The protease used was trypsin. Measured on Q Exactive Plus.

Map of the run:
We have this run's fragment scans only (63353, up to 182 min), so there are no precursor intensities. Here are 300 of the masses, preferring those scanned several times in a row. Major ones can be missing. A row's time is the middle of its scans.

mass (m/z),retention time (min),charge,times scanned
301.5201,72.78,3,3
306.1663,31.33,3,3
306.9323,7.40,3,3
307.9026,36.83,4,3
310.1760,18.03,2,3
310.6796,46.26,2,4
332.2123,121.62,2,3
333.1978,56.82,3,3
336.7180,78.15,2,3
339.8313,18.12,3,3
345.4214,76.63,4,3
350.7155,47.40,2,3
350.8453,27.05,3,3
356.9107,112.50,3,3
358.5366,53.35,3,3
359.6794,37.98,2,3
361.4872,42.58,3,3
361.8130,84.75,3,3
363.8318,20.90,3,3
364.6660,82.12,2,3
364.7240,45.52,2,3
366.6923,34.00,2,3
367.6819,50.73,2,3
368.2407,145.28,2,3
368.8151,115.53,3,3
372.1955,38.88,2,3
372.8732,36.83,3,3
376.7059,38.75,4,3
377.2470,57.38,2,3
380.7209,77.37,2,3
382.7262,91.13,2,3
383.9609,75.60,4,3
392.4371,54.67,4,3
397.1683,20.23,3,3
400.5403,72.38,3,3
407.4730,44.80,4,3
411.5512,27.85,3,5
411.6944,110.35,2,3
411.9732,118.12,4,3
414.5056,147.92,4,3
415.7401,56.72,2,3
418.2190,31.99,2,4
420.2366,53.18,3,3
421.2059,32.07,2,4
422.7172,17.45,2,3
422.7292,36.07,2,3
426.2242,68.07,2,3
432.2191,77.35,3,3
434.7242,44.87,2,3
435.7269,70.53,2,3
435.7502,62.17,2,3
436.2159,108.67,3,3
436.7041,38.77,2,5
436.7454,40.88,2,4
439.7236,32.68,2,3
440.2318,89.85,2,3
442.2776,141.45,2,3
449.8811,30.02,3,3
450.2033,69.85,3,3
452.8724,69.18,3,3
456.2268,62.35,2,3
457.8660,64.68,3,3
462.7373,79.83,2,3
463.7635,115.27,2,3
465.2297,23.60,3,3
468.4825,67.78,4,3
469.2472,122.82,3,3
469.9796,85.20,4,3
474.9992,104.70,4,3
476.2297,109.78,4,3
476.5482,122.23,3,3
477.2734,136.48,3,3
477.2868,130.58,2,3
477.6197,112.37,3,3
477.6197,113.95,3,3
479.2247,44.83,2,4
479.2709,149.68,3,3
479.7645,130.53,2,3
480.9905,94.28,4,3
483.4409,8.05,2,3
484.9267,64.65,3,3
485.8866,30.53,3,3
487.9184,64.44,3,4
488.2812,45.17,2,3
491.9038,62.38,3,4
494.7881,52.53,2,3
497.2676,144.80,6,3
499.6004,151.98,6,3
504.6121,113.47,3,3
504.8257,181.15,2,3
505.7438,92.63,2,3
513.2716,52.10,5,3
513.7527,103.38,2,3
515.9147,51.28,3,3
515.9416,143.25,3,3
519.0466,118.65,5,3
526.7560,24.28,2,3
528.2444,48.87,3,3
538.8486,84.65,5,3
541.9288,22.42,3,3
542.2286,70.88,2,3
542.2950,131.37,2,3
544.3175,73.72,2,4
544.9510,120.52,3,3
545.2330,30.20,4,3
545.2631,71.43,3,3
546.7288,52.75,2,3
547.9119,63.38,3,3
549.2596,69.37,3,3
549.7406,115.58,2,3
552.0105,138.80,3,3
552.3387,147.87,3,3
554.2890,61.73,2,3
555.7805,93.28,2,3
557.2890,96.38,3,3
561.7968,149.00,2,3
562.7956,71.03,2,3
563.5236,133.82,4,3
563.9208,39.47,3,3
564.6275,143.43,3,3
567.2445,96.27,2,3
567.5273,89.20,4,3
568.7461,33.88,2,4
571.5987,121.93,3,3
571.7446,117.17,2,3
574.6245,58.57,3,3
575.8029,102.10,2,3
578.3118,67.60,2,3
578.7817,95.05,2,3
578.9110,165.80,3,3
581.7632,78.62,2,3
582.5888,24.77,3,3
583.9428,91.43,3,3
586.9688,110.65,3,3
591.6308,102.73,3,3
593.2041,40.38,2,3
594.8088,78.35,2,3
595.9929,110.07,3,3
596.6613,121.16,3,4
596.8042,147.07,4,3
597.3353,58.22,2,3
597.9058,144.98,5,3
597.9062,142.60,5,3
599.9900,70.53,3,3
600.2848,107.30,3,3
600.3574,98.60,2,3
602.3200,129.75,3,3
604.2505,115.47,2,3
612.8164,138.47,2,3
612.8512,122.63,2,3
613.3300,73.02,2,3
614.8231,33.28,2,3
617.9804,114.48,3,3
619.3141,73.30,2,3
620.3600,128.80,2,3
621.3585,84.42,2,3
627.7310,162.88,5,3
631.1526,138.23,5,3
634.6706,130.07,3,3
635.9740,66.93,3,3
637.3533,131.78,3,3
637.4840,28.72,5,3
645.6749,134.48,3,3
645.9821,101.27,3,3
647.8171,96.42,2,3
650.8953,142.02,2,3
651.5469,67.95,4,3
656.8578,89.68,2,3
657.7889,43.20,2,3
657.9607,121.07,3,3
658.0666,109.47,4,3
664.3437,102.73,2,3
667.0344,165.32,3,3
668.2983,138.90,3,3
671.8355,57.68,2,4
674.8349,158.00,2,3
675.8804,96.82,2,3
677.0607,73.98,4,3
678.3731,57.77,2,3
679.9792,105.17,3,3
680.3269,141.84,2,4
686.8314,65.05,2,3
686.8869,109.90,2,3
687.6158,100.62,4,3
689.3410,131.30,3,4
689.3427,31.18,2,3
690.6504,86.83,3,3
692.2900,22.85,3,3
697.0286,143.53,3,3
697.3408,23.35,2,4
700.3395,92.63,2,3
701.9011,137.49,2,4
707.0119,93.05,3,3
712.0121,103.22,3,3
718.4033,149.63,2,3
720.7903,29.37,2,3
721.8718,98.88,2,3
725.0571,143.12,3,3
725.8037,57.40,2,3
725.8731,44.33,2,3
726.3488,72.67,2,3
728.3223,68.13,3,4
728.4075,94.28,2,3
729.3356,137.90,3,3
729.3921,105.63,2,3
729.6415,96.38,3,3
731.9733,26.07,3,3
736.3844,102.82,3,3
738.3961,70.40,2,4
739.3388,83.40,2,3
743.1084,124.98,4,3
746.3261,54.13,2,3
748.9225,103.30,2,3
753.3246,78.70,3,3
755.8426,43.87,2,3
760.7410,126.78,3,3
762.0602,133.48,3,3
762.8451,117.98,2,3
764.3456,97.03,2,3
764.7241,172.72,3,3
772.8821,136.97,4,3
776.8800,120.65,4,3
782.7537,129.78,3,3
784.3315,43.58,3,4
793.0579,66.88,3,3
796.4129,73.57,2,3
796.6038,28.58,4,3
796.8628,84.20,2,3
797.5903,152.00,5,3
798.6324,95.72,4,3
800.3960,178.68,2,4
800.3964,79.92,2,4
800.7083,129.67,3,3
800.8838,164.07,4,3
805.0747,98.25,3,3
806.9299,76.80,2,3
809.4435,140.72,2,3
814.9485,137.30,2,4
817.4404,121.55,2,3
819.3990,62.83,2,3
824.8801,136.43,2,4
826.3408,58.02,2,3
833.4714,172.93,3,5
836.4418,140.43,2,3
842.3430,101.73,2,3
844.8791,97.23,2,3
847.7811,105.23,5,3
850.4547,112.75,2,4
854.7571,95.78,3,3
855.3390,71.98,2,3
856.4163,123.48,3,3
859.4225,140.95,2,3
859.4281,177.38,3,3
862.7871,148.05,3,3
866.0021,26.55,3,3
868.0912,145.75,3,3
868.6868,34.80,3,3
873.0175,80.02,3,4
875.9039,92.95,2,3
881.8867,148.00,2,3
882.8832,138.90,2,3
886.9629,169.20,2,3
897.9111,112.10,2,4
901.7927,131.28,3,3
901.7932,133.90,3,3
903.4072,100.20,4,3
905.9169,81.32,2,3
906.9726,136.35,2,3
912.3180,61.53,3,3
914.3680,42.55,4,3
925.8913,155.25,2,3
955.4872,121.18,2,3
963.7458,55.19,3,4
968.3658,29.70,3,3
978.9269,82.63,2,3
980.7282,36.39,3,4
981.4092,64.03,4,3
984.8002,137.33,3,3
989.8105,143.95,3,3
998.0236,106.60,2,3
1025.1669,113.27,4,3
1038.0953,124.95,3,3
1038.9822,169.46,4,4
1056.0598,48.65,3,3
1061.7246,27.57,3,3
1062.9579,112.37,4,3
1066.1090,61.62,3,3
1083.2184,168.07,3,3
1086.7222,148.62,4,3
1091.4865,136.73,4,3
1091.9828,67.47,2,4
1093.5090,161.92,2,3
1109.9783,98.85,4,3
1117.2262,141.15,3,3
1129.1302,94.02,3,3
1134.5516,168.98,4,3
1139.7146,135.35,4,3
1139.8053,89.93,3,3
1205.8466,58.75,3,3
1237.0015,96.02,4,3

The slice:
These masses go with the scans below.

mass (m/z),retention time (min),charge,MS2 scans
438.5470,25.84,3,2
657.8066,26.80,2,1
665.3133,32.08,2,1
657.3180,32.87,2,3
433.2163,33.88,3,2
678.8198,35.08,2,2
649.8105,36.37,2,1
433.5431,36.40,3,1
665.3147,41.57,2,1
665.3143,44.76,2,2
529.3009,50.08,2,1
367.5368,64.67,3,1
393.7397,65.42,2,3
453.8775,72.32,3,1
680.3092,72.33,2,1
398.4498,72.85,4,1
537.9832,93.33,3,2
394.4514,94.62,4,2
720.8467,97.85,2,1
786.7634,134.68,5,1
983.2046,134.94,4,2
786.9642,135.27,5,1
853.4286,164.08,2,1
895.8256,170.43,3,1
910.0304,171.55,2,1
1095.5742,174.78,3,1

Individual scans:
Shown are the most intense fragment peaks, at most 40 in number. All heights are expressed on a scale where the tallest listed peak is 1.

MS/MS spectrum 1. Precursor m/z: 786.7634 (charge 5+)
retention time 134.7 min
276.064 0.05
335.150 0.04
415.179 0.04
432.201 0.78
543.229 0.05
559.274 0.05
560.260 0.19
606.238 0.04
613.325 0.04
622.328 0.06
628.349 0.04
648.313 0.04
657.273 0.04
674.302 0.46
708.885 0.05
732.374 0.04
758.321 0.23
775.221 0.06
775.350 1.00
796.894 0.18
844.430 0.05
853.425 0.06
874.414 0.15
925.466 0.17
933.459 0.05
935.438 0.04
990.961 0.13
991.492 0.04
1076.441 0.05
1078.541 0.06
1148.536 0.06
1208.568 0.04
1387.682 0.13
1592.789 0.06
Suggested sequence: HTYLLRPSQFYGELC(cam)DLSDKEVEDC(cam)VTNQPC(cam)R, 0.90
Ions assigned:
276.064: int C(cam)D
335.150: y2
415.179: y3-NH3
432.201: y3
543.229: y4-NH3
560.260: y4
613.325: b10-H2O 2+
622.328: b10 2+
628.349: b5
657.273: y5-NH3
674.302: y5
732.374: b12 2+
758.321: y6-NH3
775.350: y6
796.894: b13 2+
844.430: b14-H2O 2+
853.425: b14 2+
874.414: y7
933.459: b15 2+
990.961: b16 2+
1148.536: b19 2+
1592.789: b13

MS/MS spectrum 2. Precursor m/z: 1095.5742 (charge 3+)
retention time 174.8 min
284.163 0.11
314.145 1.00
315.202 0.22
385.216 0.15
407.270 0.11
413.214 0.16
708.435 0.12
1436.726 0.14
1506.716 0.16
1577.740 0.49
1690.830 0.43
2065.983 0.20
Suggested sequence: AQNVPLPVSTLVEFVIAATDC(cam)TAKEVTDPAK, 0.60; something else, 0.40
Ions assigned:
314.145: b3
315.202: y3
385.216: a4
413.214: b4
1506.716: y14
1577.740: y15
1690.830: y16
2065.983: y19

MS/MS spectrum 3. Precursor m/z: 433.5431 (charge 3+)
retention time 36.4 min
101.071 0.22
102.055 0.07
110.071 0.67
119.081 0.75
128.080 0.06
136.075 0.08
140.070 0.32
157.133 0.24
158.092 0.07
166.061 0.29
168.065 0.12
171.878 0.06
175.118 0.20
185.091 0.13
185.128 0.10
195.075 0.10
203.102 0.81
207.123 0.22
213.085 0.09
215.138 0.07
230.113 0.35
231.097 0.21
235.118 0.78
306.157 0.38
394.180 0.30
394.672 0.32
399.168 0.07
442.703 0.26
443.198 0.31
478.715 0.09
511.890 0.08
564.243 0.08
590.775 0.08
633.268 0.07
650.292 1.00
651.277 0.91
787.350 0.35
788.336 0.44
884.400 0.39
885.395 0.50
Suggested sequence: TQLAPHSEQ(deam)MR, 0.98
Ions assigned:
101.071: Q immonium
102.055: E immonium
110.071: H immonium
158.092: y1-NH3
175.118: y1
213.085: b2-NH3
230.113: b2
306.157: y2
394.672: y6 2+
443.198: y7 2+
478.715: y8 2+
564.243: y4
590.775: y10-NH3 2+
633.268: y5-H2O
651.277: y5
788.336: y6
885.395: y7

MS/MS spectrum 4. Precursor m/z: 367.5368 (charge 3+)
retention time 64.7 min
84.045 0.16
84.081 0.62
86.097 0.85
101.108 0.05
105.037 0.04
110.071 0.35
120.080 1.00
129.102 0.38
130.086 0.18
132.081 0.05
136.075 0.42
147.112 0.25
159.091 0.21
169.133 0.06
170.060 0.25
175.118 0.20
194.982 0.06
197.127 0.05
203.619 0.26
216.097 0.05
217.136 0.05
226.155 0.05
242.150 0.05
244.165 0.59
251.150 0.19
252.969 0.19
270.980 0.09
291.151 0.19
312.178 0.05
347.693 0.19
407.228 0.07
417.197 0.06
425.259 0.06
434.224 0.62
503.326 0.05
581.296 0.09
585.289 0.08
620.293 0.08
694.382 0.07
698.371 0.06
Suggested sequence: (carb)-RPHFLYPK, 0.75; something else, 0.25
Ions assigned:
84.081: K-NH3 immonium
86.097: L/I immonium
101.108: K immonium
110.071: H immonium
120.080: F immonium
129.102: y1-H2O
130.086: y1-NH3
136.075: Y immonium
147.112: y1
226.155: y2-H2O
244.165: y2
291.151: b4 2+
347.693: b5 2+
407.228: y3
417.197: b3-NH3
434.224: b3
581.296: b4
694.382: b5

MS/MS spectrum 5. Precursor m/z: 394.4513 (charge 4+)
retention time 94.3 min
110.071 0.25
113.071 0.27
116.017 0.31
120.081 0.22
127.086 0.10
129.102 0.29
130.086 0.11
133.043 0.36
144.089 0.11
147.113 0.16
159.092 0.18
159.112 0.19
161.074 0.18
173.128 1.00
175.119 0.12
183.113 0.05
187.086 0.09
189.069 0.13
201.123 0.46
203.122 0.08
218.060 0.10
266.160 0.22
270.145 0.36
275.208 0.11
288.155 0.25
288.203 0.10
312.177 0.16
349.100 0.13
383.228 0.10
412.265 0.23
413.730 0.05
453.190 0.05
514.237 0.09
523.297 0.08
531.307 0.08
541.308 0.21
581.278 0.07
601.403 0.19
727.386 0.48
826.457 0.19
Suggested sequence: SLSLC(cam)GMVWEHKK, 0.99
Ions assigned:
110.071: H immonium
129.102: y1-H2O
130.086: y1-NH3
133.043: C(cam) immonium
147.113: y1
159.092: W immonium
161.074: int GM-CO
173.128: a2
183.113: b2-H2O
189.069: int GM
201.123: b2
218.060: int C(cam)G
266.160: int HK
270.145: b3-H2O
275.208: y2
288.155: b3
349.100: int C(cam)GM
383.228: b4-H2O
412.265: y3
413.730: y6 2+
453.190: int WEH
523.297: y4-H2O
541.308: y4
581.278: int WEHK
727.386: y5
826.457: y6

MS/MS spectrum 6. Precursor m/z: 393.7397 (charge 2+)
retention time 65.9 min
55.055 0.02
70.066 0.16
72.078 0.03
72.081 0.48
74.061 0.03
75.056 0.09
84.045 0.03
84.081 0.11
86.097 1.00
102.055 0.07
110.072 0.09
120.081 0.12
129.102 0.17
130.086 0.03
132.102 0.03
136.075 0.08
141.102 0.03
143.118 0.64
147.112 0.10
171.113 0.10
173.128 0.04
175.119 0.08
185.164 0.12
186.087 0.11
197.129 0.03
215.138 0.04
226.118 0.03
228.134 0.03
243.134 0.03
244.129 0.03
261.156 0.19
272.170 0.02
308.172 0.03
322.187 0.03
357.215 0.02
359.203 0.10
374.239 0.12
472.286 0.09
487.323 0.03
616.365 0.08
Suggested sequence: GIEILNK, 0.95
Ions assigned:
84.045: E-H2O immonium
84.081: K-NH3 immonium
86.097: L/I immonium
102.055: E immonium
129.102: y1-H2O
130.086: y1-NH3
143.118: a2
147.112: y1
171.113: b2
215.138: int IE-CO
228.134: int LN
243.134: int IE
244.129: y2-NH3
261.156: y2
357.215: y3-NH3
374.239: y3
487.323: y4
616.365: y5

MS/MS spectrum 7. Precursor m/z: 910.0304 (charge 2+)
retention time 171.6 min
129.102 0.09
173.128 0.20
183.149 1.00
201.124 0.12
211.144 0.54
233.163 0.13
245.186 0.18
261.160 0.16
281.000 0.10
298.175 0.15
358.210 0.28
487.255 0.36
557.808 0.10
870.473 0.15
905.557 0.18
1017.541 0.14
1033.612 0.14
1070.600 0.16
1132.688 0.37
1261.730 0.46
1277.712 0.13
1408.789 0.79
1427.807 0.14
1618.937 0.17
Suggested sequence: SLPIFEVQRPFLFLL, 0.99
Ions assigned:
173.128: a2
183.149: int LP-CO
201.124: b2
211.144: int LP
233.163: int IF-CO
245.186: y2
261.160: int IF
298.175: b3
358.210: int PIF
487.255: int PIFE
905.557: y7
1033.612: y8
1070.600: b9
1132.688: y9
1261.730: y10
1408.789: y11
1427.807: b12
1618.937: y13

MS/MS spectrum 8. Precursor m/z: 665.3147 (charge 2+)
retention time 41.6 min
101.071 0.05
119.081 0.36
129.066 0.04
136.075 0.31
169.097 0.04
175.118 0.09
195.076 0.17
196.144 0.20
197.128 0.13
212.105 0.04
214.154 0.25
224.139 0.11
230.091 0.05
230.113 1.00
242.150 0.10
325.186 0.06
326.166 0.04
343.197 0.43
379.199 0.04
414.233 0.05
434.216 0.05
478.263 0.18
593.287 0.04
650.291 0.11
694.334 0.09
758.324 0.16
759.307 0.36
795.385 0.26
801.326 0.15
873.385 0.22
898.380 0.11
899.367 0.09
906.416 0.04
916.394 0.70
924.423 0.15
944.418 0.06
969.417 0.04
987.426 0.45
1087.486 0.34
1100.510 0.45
Suggested sequence: TQLAP(ox)H(ox)SEQMR, 0.30; TQLAPH(ox)SEQM(ox)R, 0.05; something else, 0.65
Same sequence; the site is what is uncertain.
Ions assigned for the leading candidate:
101.071: Q immonium
175.118: y1
212.105: b2-H2O
214.154: int QL-CO
230.113: b2
242.150: int QL
325.186: b3-H2O
326.166: b3-NH3
343.197: b3
414.233: b4
434.216: y3
650.291: y5
898.380: y7-H2O
899.367: y7-NH3
916.394: y7
969.417: y8-H2O
987.426: y8
1100.510: y9

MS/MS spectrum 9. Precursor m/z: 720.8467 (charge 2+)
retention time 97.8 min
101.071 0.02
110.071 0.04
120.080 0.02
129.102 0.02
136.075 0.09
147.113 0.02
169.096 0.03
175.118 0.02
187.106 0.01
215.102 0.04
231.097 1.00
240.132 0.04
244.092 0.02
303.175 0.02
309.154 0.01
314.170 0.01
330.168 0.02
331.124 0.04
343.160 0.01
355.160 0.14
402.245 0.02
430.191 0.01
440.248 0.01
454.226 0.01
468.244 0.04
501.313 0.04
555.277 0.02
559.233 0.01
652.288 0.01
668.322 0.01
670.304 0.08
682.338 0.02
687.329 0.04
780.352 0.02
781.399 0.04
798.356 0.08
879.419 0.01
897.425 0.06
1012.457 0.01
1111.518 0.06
Suggested sequence: VDVPAADLSDQVPD, 0.80; something else, 0.20
Ions assigned:
101.071: Q immonium
169.096: int PA
187.106: a2
215.102: b2
231.097: y2
240.132: int PAA
244.092: int DQ
314.170: b3
330.168: y3
331.124: int SDQ
343.160: int DQV
355.160: int PAAD
430.191: int SDQV
468.244: int PAADL
555.277: int PAADLS
668.322: b7
781.399: b8
1012.457: y10-H2O
1111.518: b11

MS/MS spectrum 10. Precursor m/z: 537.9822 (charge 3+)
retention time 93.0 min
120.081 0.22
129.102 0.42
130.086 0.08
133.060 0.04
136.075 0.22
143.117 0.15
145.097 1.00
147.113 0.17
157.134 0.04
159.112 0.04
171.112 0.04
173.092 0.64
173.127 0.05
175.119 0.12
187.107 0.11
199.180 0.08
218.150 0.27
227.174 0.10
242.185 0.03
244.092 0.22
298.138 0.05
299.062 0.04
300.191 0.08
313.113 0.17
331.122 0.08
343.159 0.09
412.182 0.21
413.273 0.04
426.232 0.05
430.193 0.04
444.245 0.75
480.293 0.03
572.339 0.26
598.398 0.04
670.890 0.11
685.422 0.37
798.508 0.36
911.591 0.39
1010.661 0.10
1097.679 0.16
Suggested sequence: TAVDQSVLLLKPEAK, 0.99
Ions assigned:
129.102: y1-H2O
130.086: y1-NH3
143.117: int AV-CO
145.097: a2
147.113: y1
159.112: int SV-CO
171.112: int AV
173.092: b2
187.107: int SV
199.180: int LL-CO
218.150: y2
227.174: int LL
242.185: int LK
244.092: int DQ
298.138: int PEA
300.191: int SVL
313.113: int DQS-H2O
331.122: int DQS
343.159: int VDQ
413.273: int SVLL
426.232: y4-H2O
430.193: int VDQS
444.245: y4
572.339: y5
670.890: y12 2+
685.422: y6
798.508: y7
911.591: y8
1010.661: y9

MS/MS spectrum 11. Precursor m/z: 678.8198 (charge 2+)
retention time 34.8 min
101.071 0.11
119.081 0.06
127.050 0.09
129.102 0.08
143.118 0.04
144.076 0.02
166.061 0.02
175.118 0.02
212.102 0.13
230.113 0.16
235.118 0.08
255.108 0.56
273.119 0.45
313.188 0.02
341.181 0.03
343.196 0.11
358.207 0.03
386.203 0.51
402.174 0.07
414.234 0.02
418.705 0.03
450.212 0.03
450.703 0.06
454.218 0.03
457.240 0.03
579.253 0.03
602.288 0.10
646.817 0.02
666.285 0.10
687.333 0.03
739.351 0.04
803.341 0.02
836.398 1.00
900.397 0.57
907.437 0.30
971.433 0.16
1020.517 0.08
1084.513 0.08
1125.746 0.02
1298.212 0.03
Suggested sequence: (carb)-TQLAPHSEQM(ox)R, 0.90
Ions assigned:
101.071: Q immonium
175.118: y1
235.118: int PH
255.108: b2-H2O
273.119: b2
313.188: int QLA
358.207: a3
386.203: b3
402.174: y6 2+
418.705: y7-CH4SO 2+
450.212: y3
450.703: y7 2+
454.218: b8 2+
457.240: b4
579.253: y4
602.288: y5-CH4SO
646.817: p-CH4SO 2+
666.285: y5
739.351: y6-CH4SO
803.341: y6
836.398: y7-CH4SO
900.397: y7
907.437: y8-CH4SO
971.433: y8
1020.517: y9-CH4SO
1084.513: y9

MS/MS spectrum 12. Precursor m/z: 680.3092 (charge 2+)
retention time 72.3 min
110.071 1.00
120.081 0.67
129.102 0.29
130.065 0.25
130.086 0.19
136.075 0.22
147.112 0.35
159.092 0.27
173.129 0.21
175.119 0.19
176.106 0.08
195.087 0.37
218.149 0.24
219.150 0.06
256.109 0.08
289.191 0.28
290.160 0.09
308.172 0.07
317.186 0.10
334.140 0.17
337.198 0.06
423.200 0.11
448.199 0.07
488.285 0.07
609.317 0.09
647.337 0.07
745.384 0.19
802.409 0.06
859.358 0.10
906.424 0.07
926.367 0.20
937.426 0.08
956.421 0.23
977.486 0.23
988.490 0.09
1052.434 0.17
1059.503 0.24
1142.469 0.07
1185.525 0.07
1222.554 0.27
Suggested sequence: HGLDVFQDDDAK, 0.99
Ions assigned:
110.071: H immonium
120.081: F immonium
129.102: y1-H2O
130.086: y1-NH3
147.112: y1
195.087: b2
218.149: y2
290.160: b3-H2O
308.172: b3
423.200: b4
448.199: y4
937.426: y8
1052.434: y9
1142.469: b10
1222.554: y11

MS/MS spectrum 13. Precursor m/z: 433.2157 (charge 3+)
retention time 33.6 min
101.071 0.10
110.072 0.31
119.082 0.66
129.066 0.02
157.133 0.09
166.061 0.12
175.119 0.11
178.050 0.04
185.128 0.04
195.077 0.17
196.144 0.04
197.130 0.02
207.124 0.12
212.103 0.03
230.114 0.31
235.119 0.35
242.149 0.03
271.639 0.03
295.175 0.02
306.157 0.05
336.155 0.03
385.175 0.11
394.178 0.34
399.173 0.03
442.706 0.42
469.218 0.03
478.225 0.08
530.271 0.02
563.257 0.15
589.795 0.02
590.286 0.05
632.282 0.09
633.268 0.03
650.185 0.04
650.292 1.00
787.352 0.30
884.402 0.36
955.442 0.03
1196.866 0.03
Compared with scan 3, the neutral mass is about 0.98 Da lighter. The peaks in common include that scan's b2, y1 and y2. Moved by the same mass, divided by the ion's charge: that scan's y4 to 563.257, y5 to 650.292, y6 to 787.352, y6 2+ to 394.178, y7 to 884.402.
Suggested sequence: TQLAPHSEQMR, 0.99
Ions assigned:
101.071: Q immonium
110.072: H immonium
157.133: int LA-CO
175.119: y1
185.128: int LA
207.124: int PH-CO
212.103: b2-H2O
230.114: b2
235.119: int PH
242.149: int QL
306.157: y2
385.175: y6-H2O 2+
394.178: y6 2+
442.706: y7 2+
469.218: y8-H2O 2+
478.225: y8 2+
563.257: y4
589.795: y10-H2O 2+
590.286: y10-NH3 2+
632.282: y5-H2O
633.268: y5-NH3
650.292: y5
787.352: y6
884.402: y7
955.442: y8

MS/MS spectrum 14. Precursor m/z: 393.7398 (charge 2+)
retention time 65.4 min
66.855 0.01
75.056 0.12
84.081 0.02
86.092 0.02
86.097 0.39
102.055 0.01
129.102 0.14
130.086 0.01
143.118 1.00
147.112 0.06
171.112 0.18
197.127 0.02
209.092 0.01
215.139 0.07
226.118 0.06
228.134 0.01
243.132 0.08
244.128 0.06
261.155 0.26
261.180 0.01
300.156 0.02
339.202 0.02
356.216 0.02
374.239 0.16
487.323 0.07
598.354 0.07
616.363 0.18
The same precursor as scan 6. Recurring here: scan 6's b2, y1, y2, y3, y4 and y5.
Suggested sequence: GIEILNK, 0.98
Ions assigned:
84.081: K-NH3 immonium
86.097: L/I immonium
102.055: E immonium
129.102: y1-H2O
130.086: y1-NH3
143.118: a2
147.112: y1
171.112: b2
215.139: int IE-CO
228.134: int LN
243.132: int IE
244.128: y2-NH3
261.155: y2
300.156: b3
356.216: int IEI
374.239: y3
487.323: y4
598.354: y5-H2O
616.363: y5

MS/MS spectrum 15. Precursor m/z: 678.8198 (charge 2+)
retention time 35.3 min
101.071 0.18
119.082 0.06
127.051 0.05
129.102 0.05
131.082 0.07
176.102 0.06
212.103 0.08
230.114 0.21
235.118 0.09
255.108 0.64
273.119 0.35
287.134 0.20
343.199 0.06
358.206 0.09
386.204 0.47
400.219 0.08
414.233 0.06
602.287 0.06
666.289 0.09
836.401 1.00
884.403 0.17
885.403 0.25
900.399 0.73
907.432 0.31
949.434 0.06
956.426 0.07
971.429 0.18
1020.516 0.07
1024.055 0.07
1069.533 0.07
The same precursor as scan 11. Recurring here: that scan's b2, b3, y5, y7 and y8.
Suggested sequence: (carb)-TQLAPHSEQM(ox)R, 0.90
Ions assigned:
101.071: Q immonium
235.118: int PH
255.108: b2-H2O
273.119: b2
358.206: a3
386.204: b3
602.287: y5-CH4SO
666.289: y5
836.401: y7-CH4SO
900.399: y7
907.432: b8
971.429: y8
1020.516: y9-CH4SO

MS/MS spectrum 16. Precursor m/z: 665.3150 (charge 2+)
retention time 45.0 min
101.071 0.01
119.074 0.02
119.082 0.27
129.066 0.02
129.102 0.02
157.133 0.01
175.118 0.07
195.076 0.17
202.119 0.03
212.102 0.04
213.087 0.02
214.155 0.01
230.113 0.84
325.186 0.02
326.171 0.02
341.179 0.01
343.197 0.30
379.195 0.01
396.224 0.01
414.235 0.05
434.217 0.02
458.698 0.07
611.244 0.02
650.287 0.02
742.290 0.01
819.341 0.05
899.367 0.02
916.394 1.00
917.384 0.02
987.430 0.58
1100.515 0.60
Relative to scan 13, this peptide measures about 31.99 Da heavier. Recurring here: scan 13's b2 and y1. Shifted by that mass, divided by the ion's charge: scan 13's y6 to 819.341, y7 to 916.394, y7 2+ to 458.698, y8 to 987.430.
Suggested sequence: TQLAPH(ox)SEQM(ox)R, 0.60; TQLAP(ox)H(ox)SEQMR, 0.10; something else, 0.30
Same sequence; the site is what is uncertain.
Ions assigned for the leading candidate:
101.071: Q immonium
175.118: y1
202.119: a2
212.102: b2-H2O
213.087: b2-NH3
230.113: b2
325.186: b3-H2O
326.171: b3-NH3
343.197: b3
396.224: b4-H2O
414.235: b4
458.698: y7 2+
819.341: y6
899.367: y7-NH3
916.394: y7
987.430: y8
1100.515: y9

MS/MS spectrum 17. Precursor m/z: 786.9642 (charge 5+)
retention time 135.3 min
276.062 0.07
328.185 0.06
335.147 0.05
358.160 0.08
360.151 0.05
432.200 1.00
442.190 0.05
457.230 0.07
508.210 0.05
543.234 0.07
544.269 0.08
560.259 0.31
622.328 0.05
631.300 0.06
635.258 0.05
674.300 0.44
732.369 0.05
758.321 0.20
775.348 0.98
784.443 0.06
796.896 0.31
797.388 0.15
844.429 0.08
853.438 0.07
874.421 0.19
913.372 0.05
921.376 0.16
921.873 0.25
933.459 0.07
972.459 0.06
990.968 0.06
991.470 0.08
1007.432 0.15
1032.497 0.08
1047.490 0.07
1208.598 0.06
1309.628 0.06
Suggested sequence: HTYLLRPSQFYGELC(cam)DLSDKEVEDC(cam)VTNQPC(cam)R at M+1, 0.90
Ions assigned:
276.062: int C(cam)D
335.147: y2
358.160: int EVE
432.200: y3
543.234: y4-NH3
560.259: y4
622.328: b10 2+
674.300: y5
732.369: b12 2+
758.321: y6-NH3
775.348: y6
784.443: b6
796.896: b13 2+
844.429: b14-H2O 2+
853.438: b14 2+
874.421: y7
933.459: b15 2+
990.968: b16 2+
991.470: b16 2+ 13C
1047.490: b17 2+

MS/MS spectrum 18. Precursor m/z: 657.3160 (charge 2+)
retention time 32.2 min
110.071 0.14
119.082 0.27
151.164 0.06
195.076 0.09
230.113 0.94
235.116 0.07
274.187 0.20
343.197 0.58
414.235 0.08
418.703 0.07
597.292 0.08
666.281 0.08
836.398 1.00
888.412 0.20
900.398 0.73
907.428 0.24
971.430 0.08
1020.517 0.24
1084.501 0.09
Against scan 13, the neutral mass is about 15.99 Da heavier. Shared peaks include scan 13's b2. Moved by the same mass: that scan's y5 to 666.281, y7 to 900.398, y8 to 971.430.
Suggested sequence: TQLAPHSEQM(ox)R, 0.90
Ions assigned:
110.071: H immonium
230.113: b2
235.116: int PH
343.197: b3
414.235: b4
666.281: y5
836.398: y7-CH4SO
900.398: y7
971.430: y8
1020.517: y9-CH4SO
1084.501: y9

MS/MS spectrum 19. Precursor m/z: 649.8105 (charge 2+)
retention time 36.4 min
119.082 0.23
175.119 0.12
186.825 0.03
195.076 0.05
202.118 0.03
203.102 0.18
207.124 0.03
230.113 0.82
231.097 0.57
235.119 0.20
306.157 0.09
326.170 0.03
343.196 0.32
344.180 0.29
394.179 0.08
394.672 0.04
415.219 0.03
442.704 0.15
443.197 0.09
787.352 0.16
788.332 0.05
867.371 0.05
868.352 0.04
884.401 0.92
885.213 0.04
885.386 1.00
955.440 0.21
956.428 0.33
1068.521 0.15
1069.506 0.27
Against scan 13, the neutral mass is about 0.98 Da heavier. The peaks in common include that scan's y1, y2, y6, y6 2+, y7, y7 2+ and y8. Moved by the same mass: scan 13's b2 to 231.097.
Suggested sequence: TQ(deam)LAPHSEQMR, 0.90; TQLAPHSEQ(deam)MR, 0.05
Same sequence; the site is what is uncertain.
Ions assigned for the leading candidate:
175.119: y1
203.102: a2
207.124: int PH-CO
231.097: b2
235.119: int PH
306.157: y2
326.170: b3-H2O
344.180: b3
394.179: y6 2+
415.219: b4
442.704: y7 2+
787.352: y6
867.371: y7-NH3
884.401: y7
955.440: y8
1068.521: y9

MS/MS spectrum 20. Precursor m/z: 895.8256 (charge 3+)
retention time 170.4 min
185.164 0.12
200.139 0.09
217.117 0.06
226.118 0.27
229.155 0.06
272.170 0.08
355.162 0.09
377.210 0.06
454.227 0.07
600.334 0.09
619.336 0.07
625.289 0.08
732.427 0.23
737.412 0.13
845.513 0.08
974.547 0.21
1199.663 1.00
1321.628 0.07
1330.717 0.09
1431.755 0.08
Suggested sequence: LVPDIQVALFSATMPQEILELTTR, 0.90
Ions assigned:
185.164: a2
226.118: int PQ
355.162: int PQE
377.210: y3
454.227: int PDIQ
600.334: y10 2+
619.336: y5
732.427: y6
845.513: y7
974.547: y8
1199.663: y10
1330.717: y11
1431.755: y12

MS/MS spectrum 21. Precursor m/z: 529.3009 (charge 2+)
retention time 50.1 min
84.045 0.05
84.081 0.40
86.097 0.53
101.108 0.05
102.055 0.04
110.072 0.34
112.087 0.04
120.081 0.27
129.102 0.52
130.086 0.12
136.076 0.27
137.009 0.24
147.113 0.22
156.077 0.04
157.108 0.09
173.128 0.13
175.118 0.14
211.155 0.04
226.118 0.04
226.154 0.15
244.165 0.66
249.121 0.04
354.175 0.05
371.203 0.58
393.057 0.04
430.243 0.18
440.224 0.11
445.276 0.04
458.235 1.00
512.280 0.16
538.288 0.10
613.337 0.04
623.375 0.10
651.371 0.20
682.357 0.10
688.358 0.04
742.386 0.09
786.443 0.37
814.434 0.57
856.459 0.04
Suggested sequence: RPHFLYPK, 0.98
Ions assigned:
84.081: K-NH3 immonium
86.097: L/I immonium
101.108: K immonium
110.072: H immonium
112.087: R-NH3 immonium
120.081: F immonium
129.102: y1-H2O
130.086: y1-NH3
136.076: Y immonium
147.113: y1
226.154: y2-H2O
244.165: y2
538.288: b4
623.375: a5
651.371: b5
786.443: a6
814.434: b6

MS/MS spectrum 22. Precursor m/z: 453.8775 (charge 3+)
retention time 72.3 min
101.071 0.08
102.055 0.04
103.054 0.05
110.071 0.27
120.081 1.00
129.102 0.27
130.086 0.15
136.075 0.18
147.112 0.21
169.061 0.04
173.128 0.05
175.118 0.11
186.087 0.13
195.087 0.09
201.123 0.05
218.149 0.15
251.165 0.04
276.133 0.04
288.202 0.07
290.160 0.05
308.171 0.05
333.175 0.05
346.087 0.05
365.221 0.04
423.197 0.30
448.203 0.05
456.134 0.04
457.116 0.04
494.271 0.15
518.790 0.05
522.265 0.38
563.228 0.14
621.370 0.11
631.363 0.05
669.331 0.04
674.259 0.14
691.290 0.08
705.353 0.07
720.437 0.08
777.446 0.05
The same neutral mass as scan 12, in a different charge state and at about the same time. Shared peaks include scan 12's b2, b3, b4, y1, y2 and y4.
Suggested sequence: HGLDVFQDDDAK, 0.99
Ions assigned:
101.071: Q immonium
110.071: H immonium
120.081: F immonium
129.102: y1-H2O
130.086: y1-NH3
147.112: y1
195.087: b2
201.123: y2-NH3
218.149: y2
276.133: int FQ
290.160: b3-H2O
308.171: b3
333.175: y3
346.087: int DDD
423.197: b4
448.203: y4
494.271: a5
522.265: b5
563.228: y5
669.331: b6
674.259: y6-NH3
691.290: y6

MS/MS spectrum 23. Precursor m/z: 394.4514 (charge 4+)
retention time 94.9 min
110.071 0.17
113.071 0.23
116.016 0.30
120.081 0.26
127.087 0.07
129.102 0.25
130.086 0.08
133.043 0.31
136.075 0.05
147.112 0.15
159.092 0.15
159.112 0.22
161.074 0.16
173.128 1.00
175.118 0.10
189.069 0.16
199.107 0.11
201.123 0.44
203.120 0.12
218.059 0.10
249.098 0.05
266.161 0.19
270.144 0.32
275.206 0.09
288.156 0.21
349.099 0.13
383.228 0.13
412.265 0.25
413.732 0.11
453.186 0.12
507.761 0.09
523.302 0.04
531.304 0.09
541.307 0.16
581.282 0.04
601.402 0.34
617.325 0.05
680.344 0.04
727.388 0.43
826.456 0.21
Same precursor as scan 5. The peaks in common include scan 5's b3, y1, y2, y3, y4, y5, y6 and y6 2+.
Suggested sequence: SLSLC(cam)GMVWEHKK, 0.99
Ions assigned:
110.071: H immonium
129.102: y1-H2O
130.086: y1-NH3
133.043: C(cam) immonium
147.112: y1
159.092: W immonium
161.074: int GM-CO
173.128: a2
189.069: int GM
201.123: b2
218.059: int C(cam)G
266.161: int HK
270.144: b3-H2O
275.206: y2
288.156: b3
349.099: int C(cam)GM
383.228: b4-H2O
412.265: y3
413.732: y6 2+
453.186: int WEH
507.761: y8 2+
523.302: y4-H2O
541.307: y4
581.282: int WEHK
727.388: y5
826.456: y6

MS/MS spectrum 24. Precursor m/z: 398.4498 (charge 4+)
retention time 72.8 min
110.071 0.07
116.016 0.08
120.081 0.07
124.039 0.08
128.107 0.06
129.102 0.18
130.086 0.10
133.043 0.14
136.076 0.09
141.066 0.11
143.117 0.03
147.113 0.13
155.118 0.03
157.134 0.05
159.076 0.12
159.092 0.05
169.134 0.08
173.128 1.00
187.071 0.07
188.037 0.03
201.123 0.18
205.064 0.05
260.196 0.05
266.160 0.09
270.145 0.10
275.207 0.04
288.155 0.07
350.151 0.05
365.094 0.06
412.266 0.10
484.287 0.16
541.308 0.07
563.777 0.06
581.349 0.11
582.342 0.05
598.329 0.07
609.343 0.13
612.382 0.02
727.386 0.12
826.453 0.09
Against scan 23, the neutral mass is about 15.99 Da heavier. Shared peaks include scan 23's b2, b3, y1, y2, y3, y4, y5 and y6.
Suggested sequence: SLSLC(cam)GM(ox)VWEHKK, 0.99
Ions assigned:
110.071: H immonium
129.102: y1-H2O
130.086: y1-NH3
133.043: C(cam) immonium
147.113: y1
159.092: W immonium
173.128: a2
201.123: b2
205.064: int GM(ox)
266.160: int HK
270.145: b3-H2O
275.207: y2
288.155: b3
365.094: int C(cam)GM(ox)
412.266: y3
541.308: y4
727.386: y5
826.453: y6

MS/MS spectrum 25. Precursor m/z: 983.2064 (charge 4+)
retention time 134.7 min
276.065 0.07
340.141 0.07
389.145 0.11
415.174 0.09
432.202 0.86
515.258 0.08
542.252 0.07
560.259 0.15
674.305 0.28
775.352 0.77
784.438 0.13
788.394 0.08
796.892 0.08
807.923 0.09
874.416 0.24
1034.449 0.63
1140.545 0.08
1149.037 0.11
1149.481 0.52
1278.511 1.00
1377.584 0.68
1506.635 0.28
The same neutral mass as scan 1, at another charge and at about the same time. The peaks in common include scan 1's b13 2+, y3, y4, y5, y6 and y7.
Suggested sequence: HTYLLRPSQFYGELC(cam)DLSDKEVEDC(cam)VTNQPC(cam)R, 0.90
Ions assigned:
276.065: int C(cam)D
389.145: int LC(cam)D
415.174: y3-NH3
432.202: y3
515.258: b4
542.252: y4-H2O
560.259: y4
674.305: y5
775.352: y6
784.438: b6
788.394: b13-NH3 2+
796.892: b13 2+
874.416: y7
1034.449: y8
1149.481: y9
1278.511: y10
1377.584: y11
1506.635: y12

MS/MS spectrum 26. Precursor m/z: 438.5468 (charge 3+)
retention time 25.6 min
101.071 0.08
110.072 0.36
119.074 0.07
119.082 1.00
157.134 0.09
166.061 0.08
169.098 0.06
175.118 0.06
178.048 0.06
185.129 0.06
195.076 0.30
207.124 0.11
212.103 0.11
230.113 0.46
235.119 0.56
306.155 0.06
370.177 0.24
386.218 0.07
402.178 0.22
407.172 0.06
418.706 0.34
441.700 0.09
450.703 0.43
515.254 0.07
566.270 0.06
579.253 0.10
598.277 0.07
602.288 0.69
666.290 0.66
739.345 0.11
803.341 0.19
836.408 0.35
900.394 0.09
Same neutral mass as scan 18, at another charge, but 7 min earlier. The peaks in common include that scan's b2, y5 and y7.
Suggested sequence: TQLAPHSEQM(ox)R, 0.99
Ions assigned:
101.071: Q immonium
110.072: H immonium
175.118: y1
212.103: b2-H2O
230.113: b2
306.155: int APH
370.177: y6-CH4SO 2+
402.178: y6 2+
418.706: y7-CH4SO 2+
441.700: y7-H2O 2+
450.703: y7 2+
515.254: y4-CH4SO
579.253: y4
598.277: y10-NH3 2+
602.288: y5-CH4SO
666.290: y5
739.345: y6-CH4SO
803.341: y6
900.394: y7

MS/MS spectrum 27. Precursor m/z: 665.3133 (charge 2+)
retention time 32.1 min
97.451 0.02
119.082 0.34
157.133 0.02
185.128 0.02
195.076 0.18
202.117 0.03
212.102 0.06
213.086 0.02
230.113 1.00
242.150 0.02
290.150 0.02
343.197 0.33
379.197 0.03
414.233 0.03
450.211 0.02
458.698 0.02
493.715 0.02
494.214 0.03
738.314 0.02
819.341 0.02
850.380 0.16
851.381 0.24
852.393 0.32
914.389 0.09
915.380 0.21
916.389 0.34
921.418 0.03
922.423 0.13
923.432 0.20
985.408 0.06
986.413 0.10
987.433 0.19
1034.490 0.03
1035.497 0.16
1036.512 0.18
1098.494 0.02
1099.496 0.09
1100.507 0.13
Against scan 26, the neutral mass is about 15.99 Da heavier. Shared peaks include scan 26's b2. Moved by the same mass, divided by the ion's charge: scan 26's y6 to 819.341, y7 to 916.389, y7 2+ to 458.698.
Suggested sequence: TQLAPH(ox)SEQM(ox)R, 0.70; something else, 0.30
Ions assigned:
157.133: int LA-CO
185.128: int LA
202.117: a2
212.102: b2-H2O
213.086: b2-NH3
230.113: b2
242.150: int QL
343.197: b3
414.233: b4
450.211: y3
458.698: y7 2+
494.214: y8 2+
819.341: y6
852.393: y7-CH4SO
916.389: y7
923.432: y8-CH4SO
987.433: y8
1036.512: y9-CH4SO
1100.507: y9

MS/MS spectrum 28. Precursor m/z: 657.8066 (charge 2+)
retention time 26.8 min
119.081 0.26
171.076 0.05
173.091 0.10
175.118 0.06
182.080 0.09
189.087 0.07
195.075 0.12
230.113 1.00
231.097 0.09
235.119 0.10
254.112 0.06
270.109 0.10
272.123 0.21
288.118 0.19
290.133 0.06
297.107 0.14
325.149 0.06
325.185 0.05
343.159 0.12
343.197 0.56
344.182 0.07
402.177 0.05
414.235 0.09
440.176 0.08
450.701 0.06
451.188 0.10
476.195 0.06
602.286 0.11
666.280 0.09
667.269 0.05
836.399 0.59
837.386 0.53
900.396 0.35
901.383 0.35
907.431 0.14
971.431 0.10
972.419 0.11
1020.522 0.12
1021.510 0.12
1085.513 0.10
Relative to scan 26, the neutral mass is about 0.98 Da heavier. Recurring here: scan 26's b2 and y1. Moved by the same mass: scan 26's y5 to 667.269, y7 to 901.383.
Suggested sequence: TQLAPHSEQ(deam)M(ox)R, 0.70; TQLAPHSEQM(ox)R at M+1, 0.05; something else, 0.25
Either deamidation, or the instrument picked a heavier isotope.
Ions assigned for the leading candidate:
175.118: y1
230.113: b2
325.185: b3-H2O
343.197: b3
414.235: b4
667.269: y5
837.386: y7-CH4SO
901.383: y7
972.419: y8
1021.510: y9-CH4SO
1085.513: y9

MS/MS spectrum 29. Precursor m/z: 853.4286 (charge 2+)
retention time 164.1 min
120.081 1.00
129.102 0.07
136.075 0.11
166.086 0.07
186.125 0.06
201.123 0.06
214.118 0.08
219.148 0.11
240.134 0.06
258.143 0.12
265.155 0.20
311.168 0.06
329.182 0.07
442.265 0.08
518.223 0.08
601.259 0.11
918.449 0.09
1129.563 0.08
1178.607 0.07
Suggested sequence: VASALSPYEQTFFVF, 0.90
Ions assigned:
120.081: F immonium
136.075: Y immonium
166.086: y1
201.123: int LS
240.134: b3-H2O
258.143: b3
265.155: y2
311.168: b4-H2O
329.182: b4
442.265: b5
518.223: int PYEQ
918.449: b9

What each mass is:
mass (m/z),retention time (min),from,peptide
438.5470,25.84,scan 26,TQLAPHSEQM(ox)R
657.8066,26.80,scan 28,TQLAPHSEQ(deam)M(ox)R (uncertain)
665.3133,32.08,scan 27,TQLAPH(ox)SEQM(ox)R (uncertain)
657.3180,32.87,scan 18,TQLAPHSEQM(ox)R
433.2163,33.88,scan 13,TQLAPHSEQMR
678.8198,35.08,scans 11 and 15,(carb)-TQLAPHSEQM(ox)R
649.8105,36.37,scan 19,TQ(deam)LAPHSEQMR (site uncertain)
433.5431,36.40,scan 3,TQLAPHSEQ(deam)MR
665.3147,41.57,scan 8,TQLAP(ox)H(ox)SEQMR (only a guess)
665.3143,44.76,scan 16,TQLAPH(ox)SEQM(ox)R (uncertain)
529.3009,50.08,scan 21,RPHFLYPK
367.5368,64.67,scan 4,(carb)-RPHFLYPK (uncertain)
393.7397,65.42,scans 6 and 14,GIEILNK
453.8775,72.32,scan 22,HGLDVFQDDDAK
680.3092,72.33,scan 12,HGLDVFQDDDAK
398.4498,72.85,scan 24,SLSLC(cam)GM(ox)VWEHKK
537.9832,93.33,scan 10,TAVDQSVLLLKPEAK
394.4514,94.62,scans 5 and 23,SLSLC(cam)GMVWEHKK
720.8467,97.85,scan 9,VDVPAADLSDQVPD (uncertain)
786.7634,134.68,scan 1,HTYLLRPSQFYGELC(cam)DLSDKEVEDC(cam)VTNQPC(cam)R
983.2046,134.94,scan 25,HTYLLRPSQFYGELC(cam)DLSDKEVEDC(cam)VTNQPC(cam)R
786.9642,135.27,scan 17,HTYLLRPSQFYGELC(cam)DLSDKEVEDC(cam)VTNQPC(cam)R at M+1
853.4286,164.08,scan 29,VASALSPYEQTFFVF
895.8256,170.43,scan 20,LVPDIQVALFSATMPQEILELTTR
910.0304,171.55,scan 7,SLPIFEVQRPFLFLL
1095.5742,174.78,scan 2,AQNVPLPVSTLVEFVIAATDC(cam)TAKEVTDPAK (uncertain)